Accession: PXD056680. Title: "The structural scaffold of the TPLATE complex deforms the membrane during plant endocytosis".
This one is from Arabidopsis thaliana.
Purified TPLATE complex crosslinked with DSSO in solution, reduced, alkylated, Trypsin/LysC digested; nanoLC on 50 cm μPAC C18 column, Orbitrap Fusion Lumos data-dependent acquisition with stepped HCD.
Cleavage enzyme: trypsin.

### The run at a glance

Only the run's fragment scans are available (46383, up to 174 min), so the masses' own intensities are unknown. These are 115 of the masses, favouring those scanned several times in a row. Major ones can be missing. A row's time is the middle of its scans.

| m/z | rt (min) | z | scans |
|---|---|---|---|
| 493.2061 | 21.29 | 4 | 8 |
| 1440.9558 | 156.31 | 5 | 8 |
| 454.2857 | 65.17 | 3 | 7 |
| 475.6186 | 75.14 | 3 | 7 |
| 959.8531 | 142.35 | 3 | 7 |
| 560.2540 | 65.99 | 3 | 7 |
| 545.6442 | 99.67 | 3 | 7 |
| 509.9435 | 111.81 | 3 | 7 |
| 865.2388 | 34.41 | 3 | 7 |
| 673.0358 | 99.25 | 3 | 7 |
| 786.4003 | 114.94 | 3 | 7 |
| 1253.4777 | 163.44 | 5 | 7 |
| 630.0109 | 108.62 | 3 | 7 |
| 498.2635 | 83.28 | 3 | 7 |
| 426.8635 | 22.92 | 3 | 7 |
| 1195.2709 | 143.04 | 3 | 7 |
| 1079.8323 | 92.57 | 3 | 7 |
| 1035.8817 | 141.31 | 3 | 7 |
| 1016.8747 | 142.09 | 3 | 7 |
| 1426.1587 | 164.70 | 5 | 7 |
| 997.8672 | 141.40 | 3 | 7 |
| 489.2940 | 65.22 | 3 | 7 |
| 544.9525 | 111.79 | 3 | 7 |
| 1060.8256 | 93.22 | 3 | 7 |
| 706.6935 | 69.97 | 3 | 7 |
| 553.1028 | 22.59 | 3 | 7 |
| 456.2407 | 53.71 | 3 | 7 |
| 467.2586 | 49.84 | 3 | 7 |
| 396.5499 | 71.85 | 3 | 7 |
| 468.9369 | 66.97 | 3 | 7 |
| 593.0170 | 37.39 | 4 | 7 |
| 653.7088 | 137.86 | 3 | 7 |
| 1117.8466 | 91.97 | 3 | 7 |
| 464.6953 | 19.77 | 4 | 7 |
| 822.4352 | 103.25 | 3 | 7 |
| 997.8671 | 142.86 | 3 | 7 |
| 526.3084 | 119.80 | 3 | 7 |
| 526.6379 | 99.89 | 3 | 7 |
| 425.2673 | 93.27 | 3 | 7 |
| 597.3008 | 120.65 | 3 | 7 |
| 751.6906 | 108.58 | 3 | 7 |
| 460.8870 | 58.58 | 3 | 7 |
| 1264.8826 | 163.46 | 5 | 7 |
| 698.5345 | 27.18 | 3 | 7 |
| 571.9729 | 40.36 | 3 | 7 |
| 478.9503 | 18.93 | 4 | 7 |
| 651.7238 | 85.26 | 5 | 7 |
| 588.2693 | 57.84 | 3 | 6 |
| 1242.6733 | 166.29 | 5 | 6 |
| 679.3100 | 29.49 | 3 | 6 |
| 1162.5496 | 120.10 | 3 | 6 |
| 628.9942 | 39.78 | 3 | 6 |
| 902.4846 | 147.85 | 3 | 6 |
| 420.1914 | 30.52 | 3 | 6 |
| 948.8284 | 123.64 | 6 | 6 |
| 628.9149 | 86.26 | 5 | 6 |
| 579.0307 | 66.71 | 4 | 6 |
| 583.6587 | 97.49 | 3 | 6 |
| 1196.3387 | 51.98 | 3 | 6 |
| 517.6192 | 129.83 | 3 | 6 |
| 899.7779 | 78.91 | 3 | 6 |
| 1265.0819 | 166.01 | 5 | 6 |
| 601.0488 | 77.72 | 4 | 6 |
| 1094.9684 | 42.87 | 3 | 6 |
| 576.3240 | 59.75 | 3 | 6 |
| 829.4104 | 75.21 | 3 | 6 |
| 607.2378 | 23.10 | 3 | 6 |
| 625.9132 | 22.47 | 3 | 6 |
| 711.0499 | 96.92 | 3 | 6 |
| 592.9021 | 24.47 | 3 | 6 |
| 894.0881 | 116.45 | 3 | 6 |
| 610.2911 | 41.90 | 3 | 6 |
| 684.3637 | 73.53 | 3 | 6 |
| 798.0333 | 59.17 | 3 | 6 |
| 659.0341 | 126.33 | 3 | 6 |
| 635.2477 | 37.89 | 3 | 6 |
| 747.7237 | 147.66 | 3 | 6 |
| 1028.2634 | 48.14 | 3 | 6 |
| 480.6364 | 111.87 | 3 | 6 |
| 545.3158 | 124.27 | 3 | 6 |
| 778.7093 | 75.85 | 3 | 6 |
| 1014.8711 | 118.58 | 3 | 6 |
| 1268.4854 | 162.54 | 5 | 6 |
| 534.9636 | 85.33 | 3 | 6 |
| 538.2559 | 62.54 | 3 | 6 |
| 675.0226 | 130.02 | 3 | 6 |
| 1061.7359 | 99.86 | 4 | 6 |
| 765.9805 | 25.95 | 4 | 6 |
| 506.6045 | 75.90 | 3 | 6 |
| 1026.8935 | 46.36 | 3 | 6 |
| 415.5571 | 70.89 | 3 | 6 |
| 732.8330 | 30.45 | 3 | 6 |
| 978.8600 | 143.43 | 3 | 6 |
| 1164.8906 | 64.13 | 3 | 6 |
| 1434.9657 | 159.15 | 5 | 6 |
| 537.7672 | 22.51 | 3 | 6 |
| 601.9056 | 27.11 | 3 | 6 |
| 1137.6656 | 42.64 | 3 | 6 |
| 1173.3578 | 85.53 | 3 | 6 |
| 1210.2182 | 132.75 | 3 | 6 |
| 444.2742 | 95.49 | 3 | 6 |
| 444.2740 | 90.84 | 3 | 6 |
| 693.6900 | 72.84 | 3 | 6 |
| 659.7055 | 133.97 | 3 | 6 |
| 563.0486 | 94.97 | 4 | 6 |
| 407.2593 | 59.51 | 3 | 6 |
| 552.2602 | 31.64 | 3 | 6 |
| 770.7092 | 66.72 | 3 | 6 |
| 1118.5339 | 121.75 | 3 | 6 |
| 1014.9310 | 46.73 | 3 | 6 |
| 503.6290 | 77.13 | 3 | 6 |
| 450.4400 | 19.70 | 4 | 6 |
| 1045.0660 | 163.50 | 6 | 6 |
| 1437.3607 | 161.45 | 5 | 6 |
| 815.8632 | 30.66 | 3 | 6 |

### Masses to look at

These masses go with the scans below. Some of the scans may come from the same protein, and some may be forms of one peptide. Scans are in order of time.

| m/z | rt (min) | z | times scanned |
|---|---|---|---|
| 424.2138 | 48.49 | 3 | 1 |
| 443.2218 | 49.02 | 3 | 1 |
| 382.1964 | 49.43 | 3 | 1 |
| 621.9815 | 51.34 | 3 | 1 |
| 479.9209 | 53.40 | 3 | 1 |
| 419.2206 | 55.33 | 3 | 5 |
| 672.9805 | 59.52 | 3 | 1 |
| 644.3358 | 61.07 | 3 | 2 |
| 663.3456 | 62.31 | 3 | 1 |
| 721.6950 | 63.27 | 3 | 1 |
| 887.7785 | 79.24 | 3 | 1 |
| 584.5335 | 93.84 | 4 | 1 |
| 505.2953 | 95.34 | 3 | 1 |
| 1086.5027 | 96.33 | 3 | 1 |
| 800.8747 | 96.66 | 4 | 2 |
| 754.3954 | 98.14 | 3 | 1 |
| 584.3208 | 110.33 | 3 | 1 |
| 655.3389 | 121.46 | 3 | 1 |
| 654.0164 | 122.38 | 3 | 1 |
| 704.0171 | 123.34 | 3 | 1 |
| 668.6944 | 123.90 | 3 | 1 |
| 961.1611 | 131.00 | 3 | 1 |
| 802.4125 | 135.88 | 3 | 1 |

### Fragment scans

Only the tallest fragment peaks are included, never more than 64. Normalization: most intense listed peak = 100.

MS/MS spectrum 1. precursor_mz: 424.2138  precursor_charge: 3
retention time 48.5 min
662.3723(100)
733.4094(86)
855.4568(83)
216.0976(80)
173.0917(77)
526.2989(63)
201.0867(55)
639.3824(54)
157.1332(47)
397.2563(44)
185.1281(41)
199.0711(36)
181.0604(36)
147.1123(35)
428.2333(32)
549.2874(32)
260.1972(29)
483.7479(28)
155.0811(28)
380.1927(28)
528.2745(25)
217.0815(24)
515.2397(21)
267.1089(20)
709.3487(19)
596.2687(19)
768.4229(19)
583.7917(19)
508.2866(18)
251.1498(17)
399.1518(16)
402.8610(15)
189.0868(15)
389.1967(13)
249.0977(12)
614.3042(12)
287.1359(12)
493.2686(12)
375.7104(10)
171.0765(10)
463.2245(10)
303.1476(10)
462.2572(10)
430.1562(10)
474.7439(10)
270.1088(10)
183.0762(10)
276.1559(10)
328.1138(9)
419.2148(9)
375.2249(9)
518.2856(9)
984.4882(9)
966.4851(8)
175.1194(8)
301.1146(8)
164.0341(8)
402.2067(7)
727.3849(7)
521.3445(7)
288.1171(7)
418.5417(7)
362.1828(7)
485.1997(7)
Sequence: SQAESEIEHLK
Assignment confidence: 0.99
Could also be: n/a
Labelled peaks:
y1: 147.1123
y2: 260.1972
y3: 397.2563
y4: 526.2989
y5: 639.3824
y6: 768.4229
y7: 855.4568
y7^2: 428.2333
y8: 984.4882
y9^2: 528.2745
b2: 216.0976
b3: 287.1359
y4-H2O: 508.2866
y6-H2O^2: 375.7104
y8-H2O: 966.4851
y8-H2O^2: 483.7479
y10-NH3^2: 583.7917
b2-NH3: 199.0711
b3-NH3: 270.1088
b4-NH3: 399.1518
b5-H2O: 485.1997
p-NH3^3: 418.5417
internal AE-CO: 173.0917
internal AE-H2O: 183.0762
internal ES-CO: 189.0868
internal AE: 201.0867
internal ES: 217.0815
internal EH-H2O: 249.0977
internal HL: 251.1498
internal EH: 267.1089
internal AES: 288.1171
internal IEH-H2O: 362.1828
internal IEH: 380.1927

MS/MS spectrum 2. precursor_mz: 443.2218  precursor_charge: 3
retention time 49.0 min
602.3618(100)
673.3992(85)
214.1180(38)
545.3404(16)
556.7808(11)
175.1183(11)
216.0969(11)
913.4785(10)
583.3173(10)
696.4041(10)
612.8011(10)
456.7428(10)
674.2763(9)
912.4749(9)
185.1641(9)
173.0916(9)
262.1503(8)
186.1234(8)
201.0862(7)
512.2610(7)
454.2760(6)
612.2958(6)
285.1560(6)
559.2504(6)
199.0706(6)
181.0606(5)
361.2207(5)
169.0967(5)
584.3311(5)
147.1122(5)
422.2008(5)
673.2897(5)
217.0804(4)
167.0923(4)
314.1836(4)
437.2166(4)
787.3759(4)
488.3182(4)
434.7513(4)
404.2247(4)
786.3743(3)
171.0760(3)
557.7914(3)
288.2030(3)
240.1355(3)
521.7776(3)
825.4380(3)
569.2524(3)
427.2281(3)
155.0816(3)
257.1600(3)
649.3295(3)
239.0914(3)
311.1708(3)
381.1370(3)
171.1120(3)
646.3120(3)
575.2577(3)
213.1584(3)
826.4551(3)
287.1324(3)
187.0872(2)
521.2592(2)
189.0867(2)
Compared with scan 1, the neutral mass is about 57.02 Da heavier. Shared peaks include scan 1's b2, b3 and y1. Shifted by that mass: scan 1's y3 to 454.2760, y4 to 583.3173, y5 to 696.4041, y6 to 825.4380, y7 to 912.4749.
Sequence: SQAESEIEH[Carbamidomethyl]LK
Assignment confidence: 0.75
Could also be: n/a
Labelled peaks:
y1: 147.1122
y3: 454.2760
y4: 583.3173
y5: 696.4041
y6: 825.4380
y7: 912.4749
y7^2: 456.7428
y8^2: 521.2592
y9^2: 556.7808
b2: 216.0969
b3: 287.1324
y6-H2O^2: 404.2247
y8-H2O^2: 512.2610
y10-NH3^2: 612.2958
b2-NH3: 199.0706
p-H2O^3: 437.2166
y7+i: 913.4785

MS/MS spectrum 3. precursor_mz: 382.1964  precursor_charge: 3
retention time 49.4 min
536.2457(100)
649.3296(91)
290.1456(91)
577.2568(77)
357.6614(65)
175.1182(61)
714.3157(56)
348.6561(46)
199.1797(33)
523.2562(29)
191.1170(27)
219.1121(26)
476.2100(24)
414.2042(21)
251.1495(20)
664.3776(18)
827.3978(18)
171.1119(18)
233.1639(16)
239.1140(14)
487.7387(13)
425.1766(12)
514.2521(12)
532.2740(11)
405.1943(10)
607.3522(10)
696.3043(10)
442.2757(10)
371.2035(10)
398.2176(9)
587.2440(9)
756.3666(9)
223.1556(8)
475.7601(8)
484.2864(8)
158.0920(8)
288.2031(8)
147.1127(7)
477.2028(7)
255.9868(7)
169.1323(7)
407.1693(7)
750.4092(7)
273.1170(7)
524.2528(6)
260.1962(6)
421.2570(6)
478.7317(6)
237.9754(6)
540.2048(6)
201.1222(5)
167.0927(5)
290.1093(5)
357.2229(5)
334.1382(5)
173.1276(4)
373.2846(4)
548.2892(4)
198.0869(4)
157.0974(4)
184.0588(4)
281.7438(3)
Sequence: VAFLHTADDR
Assignment confidence: 0.99
Could also be: n/a
Labelled peaks:
y1: 175.1182
y2: 290.1456
y4: 476.2100
y5: 577.2568
y6: 714.3157
y6^2: 357.6614
y7: 827.3978
y7^2: 414.2042
y8^2: 487.7387
y9^2: 523.2562
b2: 171.1119
y1-NH3: 158.0920
y2-NH3: 273.1170
y6-H2O: 696.3043
y6-H2O^2: 348.6561
y7-H2O^2: 405.1943
y8-H2O^2: 478.7317
y9-H2O^2: 514.2521
internal AF-CO: 191.1170
internal AF: 219.1121
internal LH-CO: 223.1556
internal HT: 239.1140
internal LH: 251.1495
internal FLH: 398.2176
internal HTAD: 425.1766

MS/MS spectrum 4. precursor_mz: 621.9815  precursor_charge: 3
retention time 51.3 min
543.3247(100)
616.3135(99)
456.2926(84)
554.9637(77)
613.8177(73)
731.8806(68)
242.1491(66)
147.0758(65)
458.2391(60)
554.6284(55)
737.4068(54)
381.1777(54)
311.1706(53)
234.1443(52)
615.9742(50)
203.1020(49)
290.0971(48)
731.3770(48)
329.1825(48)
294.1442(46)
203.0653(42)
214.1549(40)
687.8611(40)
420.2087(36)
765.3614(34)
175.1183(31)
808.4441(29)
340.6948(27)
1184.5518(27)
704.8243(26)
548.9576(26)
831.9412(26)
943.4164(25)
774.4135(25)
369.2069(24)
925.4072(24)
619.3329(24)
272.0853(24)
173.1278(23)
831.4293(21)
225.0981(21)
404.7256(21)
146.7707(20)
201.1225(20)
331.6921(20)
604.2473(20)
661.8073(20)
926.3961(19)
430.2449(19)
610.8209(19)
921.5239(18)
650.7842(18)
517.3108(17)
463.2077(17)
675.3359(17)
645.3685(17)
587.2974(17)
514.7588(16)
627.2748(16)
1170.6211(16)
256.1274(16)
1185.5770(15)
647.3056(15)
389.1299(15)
Sequence: SDSLSHQTSLAGHSPLAR
Assignment confidence: 0.99
Could also be: n/a
Labelled peaks:
y1: 175.1183
y4: 456.2926
y5: 543.3247
y6^2: 340.6948
y7: 737.4068
y7^2: 369.2069
y8: 808.4441
y8^2: 404.7256
y9: 921.5239
y12^2: 619.3329
y13^2: 687.8611
y14^2: 731.3770
y16^2: 831.4293
y16^3: 554.6284
b2: 203.0653
b3: 290.0971
b6: 627.2748
b9: 943.4164
b12: 1184.5518
b14^2: 704.8243
y6-H2O^2: 331.6921
y12-NH3^2: 610.8209
b3-H2O: 272.0853
b9-H2O: 925.4072
b9-NH3: 926.3961
b9-H2O^2: 463.2077
p-H2O^3: 615.9742
p-NH3^3: 616.3135
internal SL-CO: 173.1278
internal SL: 201.1225
internal SH: 225.0981
internal LAG: 242.1491
internal SLAG: 329.1825
y16^3+i: 554.9637
y14^2+i: 731.8806

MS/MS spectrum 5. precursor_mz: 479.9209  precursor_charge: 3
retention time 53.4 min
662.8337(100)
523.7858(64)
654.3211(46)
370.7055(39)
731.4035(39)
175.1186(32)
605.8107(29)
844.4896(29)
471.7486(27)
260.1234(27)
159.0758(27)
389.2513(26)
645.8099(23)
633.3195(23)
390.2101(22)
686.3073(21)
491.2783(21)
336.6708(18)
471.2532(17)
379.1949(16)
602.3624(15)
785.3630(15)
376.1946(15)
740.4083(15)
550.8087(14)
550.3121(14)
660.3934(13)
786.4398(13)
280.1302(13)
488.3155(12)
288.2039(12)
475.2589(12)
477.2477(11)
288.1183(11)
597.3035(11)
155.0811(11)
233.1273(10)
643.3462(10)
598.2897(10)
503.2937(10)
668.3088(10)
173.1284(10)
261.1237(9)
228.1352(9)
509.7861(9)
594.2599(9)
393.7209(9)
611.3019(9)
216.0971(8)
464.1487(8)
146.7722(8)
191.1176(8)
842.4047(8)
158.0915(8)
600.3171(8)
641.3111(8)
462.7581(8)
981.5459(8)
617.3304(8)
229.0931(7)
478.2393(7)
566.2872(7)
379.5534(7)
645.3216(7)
Sequence: INNDHLENVTLR
Assignment confidence: 0.99
Could also be: n/a
Labelled peaks:
y1: 175.1186
y2: 288.2039
y3: 389.2513
y4: 488.3155
y5: 602.3624
y6: 731.4035
y7: 844.4896
y8: 981.5459
y8^2: 491.2783
y10^2: 605.8107
y11^2: 662.8337
b2: 228.1352
b5: 594.2599
y1-NH3: 158.0915
y10-NH3^2: 597.3035
y11-NH3^2: 654.3211

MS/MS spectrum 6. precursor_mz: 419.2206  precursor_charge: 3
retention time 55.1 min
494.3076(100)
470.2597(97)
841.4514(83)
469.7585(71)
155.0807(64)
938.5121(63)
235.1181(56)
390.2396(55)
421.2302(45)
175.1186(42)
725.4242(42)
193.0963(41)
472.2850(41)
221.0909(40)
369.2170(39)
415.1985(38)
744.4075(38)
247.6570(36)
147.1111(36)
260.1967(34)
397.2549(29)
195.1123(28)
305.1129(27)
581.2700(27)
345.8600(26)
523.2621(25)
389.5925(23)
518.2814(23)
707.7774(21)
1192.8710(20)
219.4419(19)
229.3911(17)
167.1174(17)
Sequence: YGPPPSYPHLK
Assignment confidence: 0.99
Could also be: n/a
Labelled peaks:
y1: 147.1111
y2: 260.1967
y3: 397.2549
y4: 494.3076
y4^2: 247.6570
y6: 744.4075
y7: 841.4514
y7^2: 421.2302
y8: 938.5121
y8^2: 469.7585
y9^2: 518.2814
y9^3: 345.8600
b2: 221.0909
b4: 415.1985
b6-H2O: 581.2700
a2: 193.0963
internal GP: 155.0807
internal PP-CO: 167.1174
internal PP: 195.1123
internal PH: 235.1181

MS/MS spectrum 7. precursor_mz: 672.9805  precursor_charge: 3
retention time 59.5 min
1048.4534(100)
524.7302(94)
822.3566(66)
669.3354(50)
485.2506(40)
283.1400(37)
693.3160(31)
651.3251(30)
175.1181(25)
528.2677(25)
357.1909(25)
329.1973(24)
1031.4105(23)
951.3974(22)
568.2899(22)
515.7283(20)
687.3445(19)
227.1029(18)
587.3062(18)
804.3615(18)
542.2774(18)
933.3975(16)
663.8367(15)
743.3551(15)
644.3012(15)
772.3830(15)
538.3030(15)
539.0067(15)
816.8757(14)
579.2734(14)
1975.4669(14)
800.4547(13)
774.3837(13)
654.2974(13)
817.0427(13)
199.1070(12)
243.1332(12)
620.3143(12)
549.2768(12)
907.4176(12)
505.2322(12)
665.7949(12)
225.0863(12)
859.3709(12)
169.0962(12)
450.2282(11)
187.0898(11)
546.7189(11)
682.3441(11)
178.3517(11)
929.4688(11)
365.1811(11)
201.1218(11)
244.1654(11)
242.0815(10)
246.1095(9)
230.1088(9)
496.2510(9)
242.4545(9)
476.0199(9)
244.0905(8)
Sequence: [Carbamidomethyl]-IWQTTPANPEENETSSR
Assignment confidence: 0.75
Could also be: n/a
Labelled peaks:
y1: 175.1181
y4: 450.2282
y5: 579.2734
y6: 693.3160
y7: 822.3566
y8: 951.3974
y9: 1048.4534
y9^2: 524.7302
y12^2: 665.7949
b2: 357.1909
b3: 485.2506
b5: 687.3445
y8-H2O: 933.3975
y9-H2O^2: 515.7283
b4-H2O: 568.2899
b5-H2O: 669.3354
a2: 329.1973
internal PA: 169.0962
internal TP: 199.1070
internal PE: 227.1029
internal EN: 244.0905
internal PAN: 283.1400

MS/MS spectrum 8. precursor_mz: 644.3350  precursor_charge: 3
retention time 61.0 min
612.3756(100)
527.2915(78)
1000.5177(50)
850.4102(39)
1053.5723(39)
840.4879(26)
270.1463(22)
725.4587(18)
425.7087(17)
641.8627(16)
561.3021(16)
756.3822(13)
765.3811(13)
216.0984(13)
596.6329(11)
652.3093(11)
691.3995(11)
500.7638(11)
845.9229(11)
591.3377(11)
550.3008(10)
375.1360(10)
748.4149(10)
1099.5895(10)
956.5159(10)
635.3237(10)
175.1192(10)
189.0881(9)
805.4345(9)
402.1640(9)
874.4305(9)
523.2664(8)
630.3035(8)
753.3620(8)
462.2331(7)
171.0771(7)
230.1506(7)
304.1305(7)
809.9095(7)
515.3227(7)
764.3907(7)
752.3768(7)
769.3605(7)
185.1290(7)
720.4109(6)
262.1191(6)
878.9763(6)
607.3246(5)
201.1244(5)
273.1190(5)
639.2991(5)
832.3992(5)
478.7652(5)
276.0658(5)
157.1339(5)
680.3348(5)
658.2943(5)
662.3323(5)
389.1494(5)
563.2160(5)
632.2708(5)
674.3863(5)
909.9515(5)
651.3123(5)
Sequence: SSFNNVTKPPGQIVEASR
Assignment confidence: 0.99
Could also be: n/a
Labelled peaks:
y1: 175.1192
y4: 462.2331
y5: 561.3021
y6: 674.3863
y9: 956.5159
y9^2: 478.7652
y10: 1053.5723
y10^2: 527.2915
y11^2: 591.3377
y12^2: 641.8627
y13^2: 691.3995
y14^2: 748.4149
y15^2: 805.4345
y16^2: 878.9763
b3-H2O: 304.1305
b6-NH3: 632.2708
Another precursor seems to contribute: SQGEPGVGGPTNPTESFNR/3 at m/z 644.30, with b2 216.0984, b3 273.1190, b4 402.1640, y4 523.2664, y5 652.3093, y7 850.4102

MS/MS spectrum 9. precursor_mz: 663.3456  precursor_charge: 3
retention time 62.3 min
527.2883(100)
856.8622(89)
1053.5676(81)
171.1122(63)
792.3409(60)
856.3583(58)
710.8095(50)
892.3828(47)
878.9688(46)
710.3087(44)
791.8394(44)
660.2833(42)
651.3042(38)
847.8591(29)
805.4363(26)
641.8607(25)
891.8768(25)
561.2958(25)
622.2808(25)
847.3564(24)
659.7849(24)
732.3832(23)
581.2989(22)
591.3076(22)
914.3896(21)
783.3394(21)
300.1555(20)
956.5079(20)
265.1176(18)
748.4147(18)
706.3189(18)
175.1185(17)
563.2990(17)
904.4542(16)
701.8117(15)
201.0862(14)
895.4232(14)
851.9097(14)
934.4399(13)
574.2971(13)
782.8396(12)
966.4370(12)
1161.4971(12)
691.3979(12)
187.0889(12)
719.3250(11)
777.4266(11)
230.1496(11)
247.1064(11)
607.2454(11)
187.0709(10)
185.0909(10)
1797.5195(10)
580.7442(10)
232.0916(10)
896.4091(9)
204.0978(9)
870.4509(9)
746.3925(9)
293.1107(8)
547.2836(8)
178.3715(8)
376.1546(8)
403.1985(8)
Relative to scan 8, the neutral mass is about 57.03 Da heavier. Shared peaks include that scan's y9, y10, y10^2, y12^2, y13^2, y14^2, y15^2 and y16^2.
Sequence: [Carbamidomethyl]-SSFNNVTKPPGQIVEASR
Assignment confidence: 0.65
Could also be: n/a
Labelled peaks:
y1: 175.1185
y5: 561.2958
y9: 956.5079
y10: 1053.5676
y10^2: 527.2883
y12^2: 641.8607
y13^2: 691.3979
y14^2: 748.4147
y15^2: 805.4363
y16^2: 878.9688
b2: 232.0916
b5: 607.2454
b6: 706.3189
y16-NH3^2: 870.4509
a2: 204.0978
internal VEA: 300.1555

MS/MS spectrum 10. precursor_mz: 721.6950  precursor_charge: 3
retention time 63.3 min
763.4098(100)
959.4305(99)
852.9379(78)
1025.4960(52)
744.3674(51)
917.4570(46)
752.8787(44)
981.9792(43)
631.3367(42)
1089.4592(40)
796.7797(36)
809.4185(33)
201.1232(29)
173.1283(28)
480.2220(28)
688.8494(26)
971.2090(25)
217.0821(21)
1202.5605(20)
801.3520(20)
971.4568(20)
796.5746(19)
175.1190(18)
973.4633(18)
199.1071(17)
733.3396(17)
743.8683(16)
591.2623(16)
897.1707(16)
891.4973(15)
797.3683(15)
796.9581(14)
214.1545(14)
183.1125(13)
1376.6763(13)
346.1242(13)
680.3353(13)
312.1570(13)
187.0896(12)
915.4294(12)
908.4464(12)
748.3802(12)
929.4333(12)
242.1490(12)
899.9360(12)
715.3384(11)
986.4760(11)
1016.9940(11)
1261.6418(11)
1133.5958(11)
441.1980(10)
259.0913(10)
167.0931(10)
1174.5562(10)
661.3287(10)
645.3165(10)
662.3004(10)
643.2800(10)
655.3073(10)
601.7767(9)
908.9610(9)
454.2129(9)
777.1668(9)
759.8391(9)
Sequence: LSEESLQDGANQKPQYSLR
Assignment confidence: 0.99
Could also be: n/a
Labelled peaks:
y1: 175.1190
y6: 763.4098
y7: 891.4973
y9: 1133.5958
y11^2: 631.3367
y12^2: 688.8494
y13^2: 752.8787
y14^2: 809.4185
y15^2: 852.9379
y16^2: 917.4570
y17^2: 981.9792
y18^2: 1025.4960
b2: 201.1232
b9: 959.4305
y12-NH3^2: 680.3353
y13-H2O^2: 743.8683
y13-NH3^2: 744.3674
y16-H2O^2: 908.4464
y17-NH3^2: 973.4633
b2-H2O: 183.1125
b3-H2O: 312.1570
b4-H2O: 441.1980
b17-H2O^2: 929.4333
b18-NH3^2: 986.4760
a2: 173.1283
internal LQ-CO: 214.1545
internal SE: 217.0821
internal LQ: 242.1490
internal EE: 259.0913
internal SEE: 346.1242

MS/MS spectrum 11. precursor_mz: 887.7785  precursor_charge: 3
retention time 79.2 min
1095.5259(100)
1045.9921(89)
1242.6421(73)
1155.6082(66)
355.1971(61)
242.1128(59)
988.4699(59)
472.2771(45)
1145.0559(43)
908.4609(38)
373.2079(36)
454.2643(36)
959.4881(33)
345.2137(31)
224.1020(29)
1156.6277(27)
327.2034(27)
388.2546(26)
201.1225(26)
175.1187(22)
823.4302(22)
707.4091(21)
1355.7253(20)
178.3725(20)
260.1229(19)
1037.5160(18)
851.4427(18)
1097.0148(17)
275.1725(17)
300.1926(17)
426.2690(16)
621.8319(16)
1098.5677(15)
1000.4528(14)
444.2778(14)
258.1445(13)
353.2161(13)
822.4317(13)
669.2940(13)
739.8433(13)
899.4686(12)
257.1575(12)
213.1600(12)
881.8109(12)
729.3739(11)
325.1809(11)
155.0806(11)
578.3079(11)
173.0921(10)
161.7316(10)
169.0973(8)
Sequence: ATSLVVDC[Carbamidomethyl]GGGSTTISPVHDGYVLQK
Assignment confidence: 0.99
Could also be: n/a
Labelled peaks:
y2: 275.1725
y3: 388.2546
y6: 707.4091
y7: 822.4317
y8: 959.4881
y10: 1155.6082
y10^2: 578.3079
y11: 1242.6421
y11^2: 621.8319
y12: 1355.7253
y16^2: 851.4427
y18^2: 908.4609
y19^2: 988.4699
y20^2: 1045.9921
y21^2: 1095.5259
y22^2: 1145.0559
b2: 173.0921
b3: 260.1229
b4: 373.2079
b5: 472.2771
y2-H2O: 257.1575
y2-NH3: 258.1445
y18-H2O^2: 899.4686
b2-H2O: 155.0806
b3-H2O: 242.1128
b4-H2O: 355.1971
b5-H2O: 454.2643
a4: 345.2137
a5: 444.2778
internal SL: 201.1225
internal LV: 213.1600
internal SLV: 300.1926
internal PVHDGY: 669.2940

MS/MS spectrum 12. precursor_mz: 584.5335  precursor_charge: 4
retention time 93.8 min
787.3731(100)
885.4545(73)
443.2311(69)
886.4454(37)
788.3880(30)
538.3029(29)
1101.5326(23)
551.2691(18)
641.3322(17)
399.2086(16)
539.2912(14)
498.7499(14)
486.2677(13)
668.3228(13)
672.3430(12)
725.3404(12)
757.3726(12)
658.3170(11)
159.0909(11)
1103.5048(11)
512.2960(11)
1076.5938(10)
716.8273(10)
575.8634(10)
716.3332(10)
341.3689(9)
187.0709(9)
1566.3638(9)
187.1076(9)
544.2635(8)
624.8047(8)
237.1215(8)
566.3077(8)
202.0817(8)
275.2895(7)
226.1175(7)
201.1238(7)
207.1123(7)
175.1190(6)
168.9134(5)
Sequence: RLDTWDVNSFSEPFEIHSR
Assignment confidence: 0.99
Could also be: n/a
Labelled peaks:
y1: 175.1190
y3: 399.2086
y4: 512.2960
y5: 641.3322
y7: 885.4545
y7^2: 443.2311
y9: 1101.5326
y9^2: 551.2691
y10^2: 624.8047
y11^2: 668.3228
y12^2: 725.3404
b4: 486.2677
b5: 672.3430
b6: 787.3731
b7: 886.4454
b9^2: 544.2635
y8-H2O^2: 498.7499
y12-H2O^2: 716.3332
b12-H2O^2: 716.8273
internal NS: 202.0817
immonium W: 159.0909

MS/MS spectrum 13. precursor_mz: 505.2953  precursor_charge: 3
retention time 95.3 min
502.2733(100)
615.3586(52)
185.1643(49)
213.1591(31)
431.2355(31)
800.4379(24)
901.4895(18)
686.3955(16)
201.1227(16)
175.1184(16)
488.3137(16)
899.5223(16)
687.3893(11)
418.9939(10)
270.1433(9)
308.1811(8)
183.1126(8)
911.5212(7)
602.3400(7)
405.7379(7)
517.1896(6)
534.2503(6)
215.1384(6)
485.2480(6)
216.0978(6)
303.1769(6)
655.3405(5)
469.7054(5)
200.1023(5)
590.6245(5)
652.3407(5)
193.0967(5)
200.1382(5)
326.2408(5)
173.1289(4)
Sequence: LVLSSITNALAQQR
Assignment confidence: 0.99
Could also be: n/a
Labelled peaks:
y1: 175.1184
y2: 303.1769
y3: 431.2355
y4: 502.2733
y5: 615.3586
y5^2: 308.1811
y6: 686.3955
y7: 800.4379
y8: 901.4895
b2: 213.1591
b3: 326.2408
b9: 899.5223
y4-NH3: 485.2480
a2: 185.1643
internal LS-CO: 173.1289
internal LS-H2O: 183.1126
internal AQ: 200.1023
internal LS: 201.1227
internal IT: 215.1384
internal TN: 216.0978

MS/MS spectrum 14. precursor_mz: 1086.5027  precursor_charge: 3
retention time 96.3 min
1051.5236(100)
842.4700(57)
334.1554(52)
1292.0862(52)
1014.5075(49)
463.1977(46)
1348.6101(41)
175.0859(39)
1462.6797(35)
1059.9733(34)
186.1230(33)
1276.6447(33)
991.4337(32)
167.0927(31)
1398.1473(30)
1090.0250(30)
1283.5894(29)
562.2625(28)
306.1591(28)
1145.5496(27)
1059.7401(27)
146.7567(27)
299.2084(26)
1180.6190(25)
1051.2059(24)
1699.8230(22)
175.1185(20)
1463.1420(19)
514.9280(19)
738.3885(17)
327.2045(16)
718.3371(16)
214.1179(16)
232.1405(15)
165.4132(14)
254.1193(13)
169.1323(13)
Sequence: FWEVIC[Carbamidomethyl]DEH[Carbamidomethyl]GIDHTGQYVGDSPLQLER
Assignment confidence: 0.20
Could also be: FWEVIC[Carbamidomethyl]DEHGIDH[Carbamidomethyl]TGQYVGDSPLQLER (prob. 0.15)
Too few site-determining ions to place the modification firmly.
Labelled peaks (top candidate):
y1: 175.1185
y7: 842.4700
y9: 1014.5075
y11: 1276.6447
y15: 1699.8230
y19^2: 1090.0250
y22^2: 1292.0862
y23^2: 1348.6101
y24^2: 1398.1473
y25^2: 1462.6797
b2: 334.1554
b3: 463.1977
b4: 562.2625
b16^2: 991.4337
y20-H2O^2: 1145.5496
y22-NH3^2: 1283.5894
a2: 306.1591

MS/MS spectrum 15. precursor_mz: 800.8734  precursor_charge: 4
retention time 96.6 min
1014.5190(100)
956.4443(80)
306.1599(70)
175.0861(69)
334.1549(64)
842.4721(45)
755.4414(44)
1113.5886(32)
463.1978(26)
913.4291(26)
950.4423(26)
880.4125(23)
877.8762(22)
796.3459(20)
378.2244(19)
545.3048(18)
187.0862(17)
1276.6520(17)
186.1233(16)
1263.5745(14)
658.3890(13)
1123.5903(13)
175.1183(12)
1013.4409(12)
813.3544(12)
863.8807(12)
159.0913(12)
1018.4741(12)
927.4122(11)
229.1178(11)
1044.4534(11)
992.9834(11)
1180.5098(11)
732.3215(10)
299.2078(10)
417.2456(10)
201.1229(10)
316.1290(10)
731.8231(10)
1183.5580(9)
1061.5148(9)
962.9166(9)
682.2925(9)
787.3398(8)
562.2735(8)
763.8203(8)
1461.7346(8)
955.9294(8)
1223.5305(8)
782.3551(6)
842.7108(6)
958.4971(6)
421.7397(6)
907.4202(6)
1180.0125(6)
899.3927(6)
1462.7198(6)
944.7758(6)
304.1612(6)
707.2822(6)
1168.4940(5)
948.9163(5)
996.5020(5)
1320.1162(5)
Sequence: FWEVIC[Carbamidomethyl]DEHGIDHTGQYVGDSPLQLER
Assignment confidence: 0.99
Could also be: n/a
Labelled peaks:
y1: 175.1183
y2: 304.1612
y3: 417.2456
y4: 545.3048
y5: 658.3890
y6: 755.4414
y6^2: 378.2244
y7: 842.4721
y7^2: 421.7397
y9: 1014.5190
y10: 1113.5886
y11: 1276.6520
y13: 1461.7346
y18^2: 992.9834
y19^2: 1061.5148
y21^2: 1183.5580
y22^2: 1263.5745
y22^3: 842.7108
y23^2: 1320.1162
y23^3: 880.4125
y24^3: 913.4291
y25^3: 956.4443
y26^3: 1018.4741
b2: 334.1549
b3: 463.1978
b4: 562.2735
b16^2: 962.9166
b17^2: 1044.4534
b20^2: 1180.0125
b21^2: 1223.5305
y9-H2O: 996.5020
a2: 306.1599
internal EV-CO: 201.1229
internal EV: 229.1178
internal WE: 316.1290
immonium W: 159.0913
b20^2+i: 1180.5098

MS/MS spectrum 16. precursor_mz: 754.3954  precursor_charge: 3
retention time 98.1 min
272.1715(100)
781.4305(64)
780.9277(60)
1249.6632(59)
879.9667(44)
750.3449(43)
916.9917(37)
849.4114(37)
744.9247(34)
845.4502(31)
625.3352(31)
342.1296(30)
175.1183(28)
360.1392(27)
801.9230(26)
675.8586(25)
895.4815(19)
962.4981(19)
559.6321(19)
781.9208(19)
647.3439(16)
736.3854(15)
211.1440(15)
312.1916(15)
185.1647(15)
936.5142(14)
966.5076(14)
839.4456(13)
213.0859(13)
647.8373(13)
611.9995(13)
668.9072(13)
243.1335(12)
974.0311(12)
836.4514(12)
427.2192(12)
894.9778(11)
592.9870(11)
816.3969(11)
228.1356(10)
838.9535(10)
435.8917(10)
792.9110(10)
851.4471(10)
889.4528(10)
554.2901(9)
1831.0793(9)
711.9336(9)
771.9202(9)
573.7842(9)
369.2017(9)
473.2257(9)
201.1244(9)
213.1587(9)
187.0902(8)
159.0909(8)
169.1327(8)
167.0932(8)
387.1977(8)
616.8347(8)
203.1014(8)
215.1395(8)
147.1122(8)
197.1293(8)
Sequence: ETEIVEPLTPSVLQNLEH[Carbamidomethyl]R
Assignment confidence: 0.75
Could also be: n/a
Labelled peaks:
y1: 175.1183
y2: 369.2017
y6^2: 427.2192
y7: 966.5076
y10: 1249.6632
y10^2: 625.3352
y11^2: 675.8586
y13^2: 780.9277
y14^2: 845.4502
y15^2: 894.9778
b3: 360.1392
b4: 473.2257
y13-H2O^2: 771.9202
y14-H2O^2: 836.4514
b2-H2O: 213.0859
b3-H2O: 342.1296
b5-H2O: 554.2901
a2: 203.1014
internal PLT: 312.1916
y13^2+i: 781.4305
y15^2+i: 895.4815

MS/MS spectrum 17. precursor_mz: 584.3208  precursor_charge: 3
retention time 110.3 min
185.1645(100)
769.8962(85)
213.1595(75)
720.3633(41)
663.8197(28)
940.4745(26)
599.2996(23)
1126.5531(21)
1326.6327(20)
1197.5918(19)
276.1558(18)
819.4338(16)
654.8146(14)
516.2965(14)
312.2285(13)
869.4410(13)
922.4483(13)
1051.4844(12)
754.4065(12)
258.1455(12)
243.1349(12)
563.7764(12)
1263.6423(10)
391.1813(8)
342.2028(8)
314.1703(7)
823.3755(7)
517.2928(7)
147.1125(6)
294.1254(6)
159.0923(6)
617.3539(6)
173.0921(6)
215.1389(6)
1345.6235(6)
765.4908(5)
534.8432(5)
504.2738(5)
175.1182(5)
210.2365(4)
Sequence: LVVLEAWADHLIDEK
Assignment confidence: 0.90
Could also be: n/a
Labelled peaks:
y1: 147.1125
y2: 276.1558
y3: 391.1813
y5: 617.3539
y6: 754.4065
y7: 869.4410
y8: 940.4745
y9: 1126.5531
y9^2: 563.7764
y10: 1197.5918
y10^2: 599.2996
y11: 1326.6327
y11^2: 663.8197
y12^2: 720.3633
y13^2: 769.8962
y14^2: 819.4338
b2: 213.1595
b3: 312.2285
y2-H2O: 258.1455
y11-H2O^2: 654.8146
a2: 185.1645
internal LE-CO: 215.1389
internal LE: 243.1349
internal LEA: 314.1703
internal VLE: 342.2028
immonium W: 159.0923

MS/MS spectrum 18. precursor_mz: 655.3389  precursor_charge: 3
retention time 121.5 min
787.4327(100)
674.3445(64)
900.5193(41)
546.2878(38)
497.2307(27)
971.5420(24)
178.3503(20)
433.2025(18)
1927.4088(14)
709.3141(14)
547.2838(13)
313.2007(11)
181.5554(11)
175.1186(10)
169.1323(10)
Sequence: YSTIDEVNAAILQLEER
Assignment confidence: 0.99
Could also be: n/a
Labelled peaks:
y1: 175.1186
y3: 433.2025
y4: 546.2878
y5: 674.3445
y6: 787.4327
y7: 900.5193
y8: 971.5420
b6: 709.3141

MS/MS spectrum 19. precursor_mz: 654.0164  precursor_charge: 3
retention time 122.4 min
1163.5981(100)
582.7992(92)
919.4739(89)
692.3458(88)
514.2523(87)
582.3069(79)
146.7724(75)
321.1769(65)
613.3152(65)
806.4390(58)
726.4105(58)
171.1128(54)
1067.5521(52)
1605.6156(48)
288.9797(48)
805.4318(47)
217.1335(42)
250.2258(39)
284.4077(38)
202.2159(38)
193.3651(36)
Sequence: AVIDDVLAPFNLEEISSK
Assignment confidence: 0.99
Could also be: n/a
Labelled peaks:
y3: 321.1769
y6: 692.3458
y7: 805.4318
y8: 919.4739
y10: 1163.5981
y10^2: 582.3069
b2: 171.1128
b5: 514.2523
b6: 613.3152
b7: 726.4105

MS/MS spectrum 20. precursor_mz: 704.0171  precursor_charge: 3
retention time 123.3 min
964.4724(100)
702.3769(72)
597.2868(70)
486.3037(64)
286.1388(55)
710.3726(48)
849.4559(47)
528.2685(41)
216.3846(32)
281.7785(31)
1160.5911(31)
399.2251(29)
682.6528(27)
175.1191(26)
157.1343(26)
Sequence: [Carbamidomethyl]-VEIESLFDGVDFSEPLTR
Assignment confidence: 0.40
Could also be: n/a
Labelled peaks:
y1: 175.1191
y4: 486.3037
y6: 702.3769
y7: 849.4559
y8: 964.4724
b2: 286.1388
b3: 399.2251
b4: 528.2685
b5-H2O: 597.2868
b6-H2O: 710.3726

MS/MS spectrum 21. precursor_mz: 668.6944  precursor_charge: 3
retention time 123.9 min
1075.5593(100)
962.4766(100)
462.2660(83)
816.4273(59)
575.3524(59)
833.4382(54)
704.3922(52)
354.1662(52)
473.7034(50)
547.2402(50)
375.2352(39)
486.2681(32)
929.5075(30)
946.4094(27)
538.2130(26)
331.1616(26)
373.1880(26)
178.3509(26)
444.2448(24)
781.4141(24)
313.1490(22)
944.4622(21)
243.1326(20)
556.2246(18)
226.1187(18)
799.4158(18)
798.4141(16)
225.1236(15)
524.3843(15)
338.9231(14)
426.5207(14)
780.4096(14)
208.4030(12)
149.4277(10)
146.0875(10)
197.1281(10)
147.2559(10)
Sequence: TTQLPQFILEEEISSLR
Assignment confidence: 0.99
Could also be: n/a
Labelled peaks:
y3: 375.2352
y4: 462.2660
y5: 575.3524
y6: 704.3922
y7: 833.4382
y8: 962.4766
y9: 1075.5593
b3: 331.1616
b4: 444.2448
b7: 816.4273
b8: 929.5075
y8-H2O: 944.4622
b3-H2O: 313.1490
b7-H2O: 798.4141
internal LE-H2O: 225.1236
internal PQ: 226.1187
internal LE: 243.1326
internal PQF: 373.1880
internal LPQF: 486.2681

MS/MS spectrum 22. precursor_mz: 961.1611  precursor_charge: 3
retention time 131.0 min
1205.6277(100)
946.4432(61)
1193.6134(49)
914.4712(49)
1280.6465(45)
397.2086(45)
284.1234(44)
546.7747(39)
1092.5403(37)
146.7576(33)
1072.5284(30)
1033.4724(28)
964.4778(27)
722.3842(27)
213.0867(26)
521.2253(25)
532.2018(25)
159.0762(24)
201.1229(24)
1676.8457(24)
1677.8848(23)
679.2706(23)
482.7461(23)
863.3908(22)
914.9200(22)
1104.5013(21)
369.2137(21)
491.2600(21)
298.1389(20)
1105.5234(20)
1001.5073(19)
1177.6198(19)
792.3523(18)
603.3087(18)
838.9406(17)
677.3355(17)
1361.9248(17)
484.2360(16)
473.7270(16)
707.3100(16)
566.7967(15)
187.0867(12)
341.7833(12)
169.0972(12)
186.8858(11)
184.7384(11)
Sequence: none found

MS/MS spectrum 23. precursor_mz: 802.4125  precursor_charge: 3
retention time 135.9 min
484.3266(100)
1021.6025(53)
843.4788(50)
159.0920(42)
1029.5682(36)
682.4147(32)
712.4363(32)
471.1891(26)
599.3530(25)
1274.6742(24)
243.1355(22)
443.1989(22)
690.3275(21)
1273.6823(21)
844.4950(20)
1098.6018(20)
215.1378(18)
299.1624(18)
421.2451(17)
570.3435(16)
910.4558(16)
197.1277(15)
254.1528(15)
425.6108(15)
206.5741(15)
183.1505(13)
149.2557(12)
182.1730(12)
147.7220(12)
Sequence: ELITLGEVDC[Carbamidomethyl]PFWMIDPIVR selected as M+2
Assignment confidence: 0.90
Could also be: n/a
Labelled peaks:
y4: 484.3266
y5: 599.3530
y6: 712.4363
y7: 843.4788
y8: 1029.5682
y10: 1273.6823
b2: 243.1355
a2: 215.1378
immonium W: 159.0920

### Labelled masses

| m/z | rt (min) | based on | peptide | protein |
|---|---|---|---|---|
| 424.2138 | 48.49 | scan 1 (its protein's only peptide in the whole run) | SQAESEIEHLK | FPP4 (rests on one peptide) |
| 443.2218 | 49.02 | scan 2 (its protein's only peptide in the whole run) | SQAESEIEH[Carbamidomethyl]LK (uncertain) | FPP4, if the peptide is right (rests on one peptide) |
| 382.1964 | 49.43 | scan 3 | VAFLHTADDR | ELP1 |
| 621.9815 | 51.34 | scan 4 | SDSLSHQTSLAGHSPLAR | Serine/arginine repetitive matrix protein (A0A178VYY7) |
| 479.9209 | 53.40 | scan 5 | INNDHLENVTLR | HDG6 |
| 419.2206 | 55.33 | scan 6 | YGPPPSYPHLK | F17L22.120 |
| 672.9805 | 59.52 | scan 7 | [Carbamidomethyl]-IWQTTPANPEENETSSR (uncertain) | Serine-threonine kinase receptor-associated protein (Q9SSS7), if the peptide is right |
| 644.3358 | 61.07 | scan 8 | SSFNNVTKPPGQIVEASR | HDG6 |
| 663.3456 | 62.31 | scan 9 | [Carbamidomethyl]-SSFNNVTKPPGQIVEASR (uncertain) | HDG6, if the peptide is right |
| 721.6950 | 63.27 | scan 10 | LSEESLQDGANQKPQYSLR | MDN1 |
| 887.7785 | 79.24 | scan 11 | ATSLVVDC[Carbamidomethyl]GGGSTTISPVHDGYVLQK | ARP4 |
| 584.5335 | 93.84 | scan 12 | RLDTWDVNSFSEPFEIHSR | MDN1 |
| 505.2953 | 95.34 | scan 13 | LVLSSITNALAQQR | ELP1 |
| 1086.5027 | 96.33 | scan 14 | FWEVIC[Carbamidomethyl]DEH[Carbamidomethyl]GIDHTGQYVGDSPLQLER (only a guess) | TUBB4, if the peptide is right |
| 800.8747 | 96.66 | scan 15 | FWEVIC[Carbamidomethyl]DEHGIDHTGQYVGDSPLQLER | TUBB4 |
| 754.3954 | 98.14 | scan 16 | ETEIVEPLTPSVLQNLEH[Carbamidomethyl]R (uncertain) | At4g31480 (or a close relative), if the peptide is right |
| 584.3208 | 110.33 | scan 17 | LVVLEAWADHLIDEK | ELP1 |
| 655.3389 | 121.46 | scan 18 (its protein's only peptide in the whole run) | YSTIDEVNAAILQLEER | UPF2 (rests on one peptide) |
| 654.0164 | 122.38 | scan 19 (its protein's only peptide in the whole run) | AVIDDVLAPFNLEEISSK | MRF3 (rests on one peptide) |
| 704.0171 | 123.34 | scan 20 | [Carbamidomethyl]-VEIESLFDGVDFSEPLTR (only a guess) | BIP1 (or a close relative), if the peptide is right |
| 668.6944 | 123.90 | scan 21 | TTQLPQFILEEEISSLR | At2g35920 |
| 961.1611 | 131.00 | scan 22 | unknown | - |
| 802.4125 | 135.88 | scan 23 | ELITLGEVDC[Carbamidomethyl]PFWMIDPIVR selected as M+2 | HDG6 |

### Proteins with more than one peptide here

- Scans 3, 13 and 17: 3 peptides of Elongator complex protein 1 (ELP1, Q9FNA4). These scans cover residues 709-722, 985-999 and 1094-1103 of its 1319 residues.
- Scans 5, 8 and 23: 3 peptides of Homeobox-leucine zipper protein HDG6 (HDG6, Q9FVI6). These scans cover residues 97-108, 223-242 and 255-272 of its 686 residues. Scan 9 may belong here too.
- Scans 10 and 12: 2 peptides of Midasin (MDN1, A0A1P8AUY4). These scans cover residues 320-338 and 956-974 of its 5400 residues.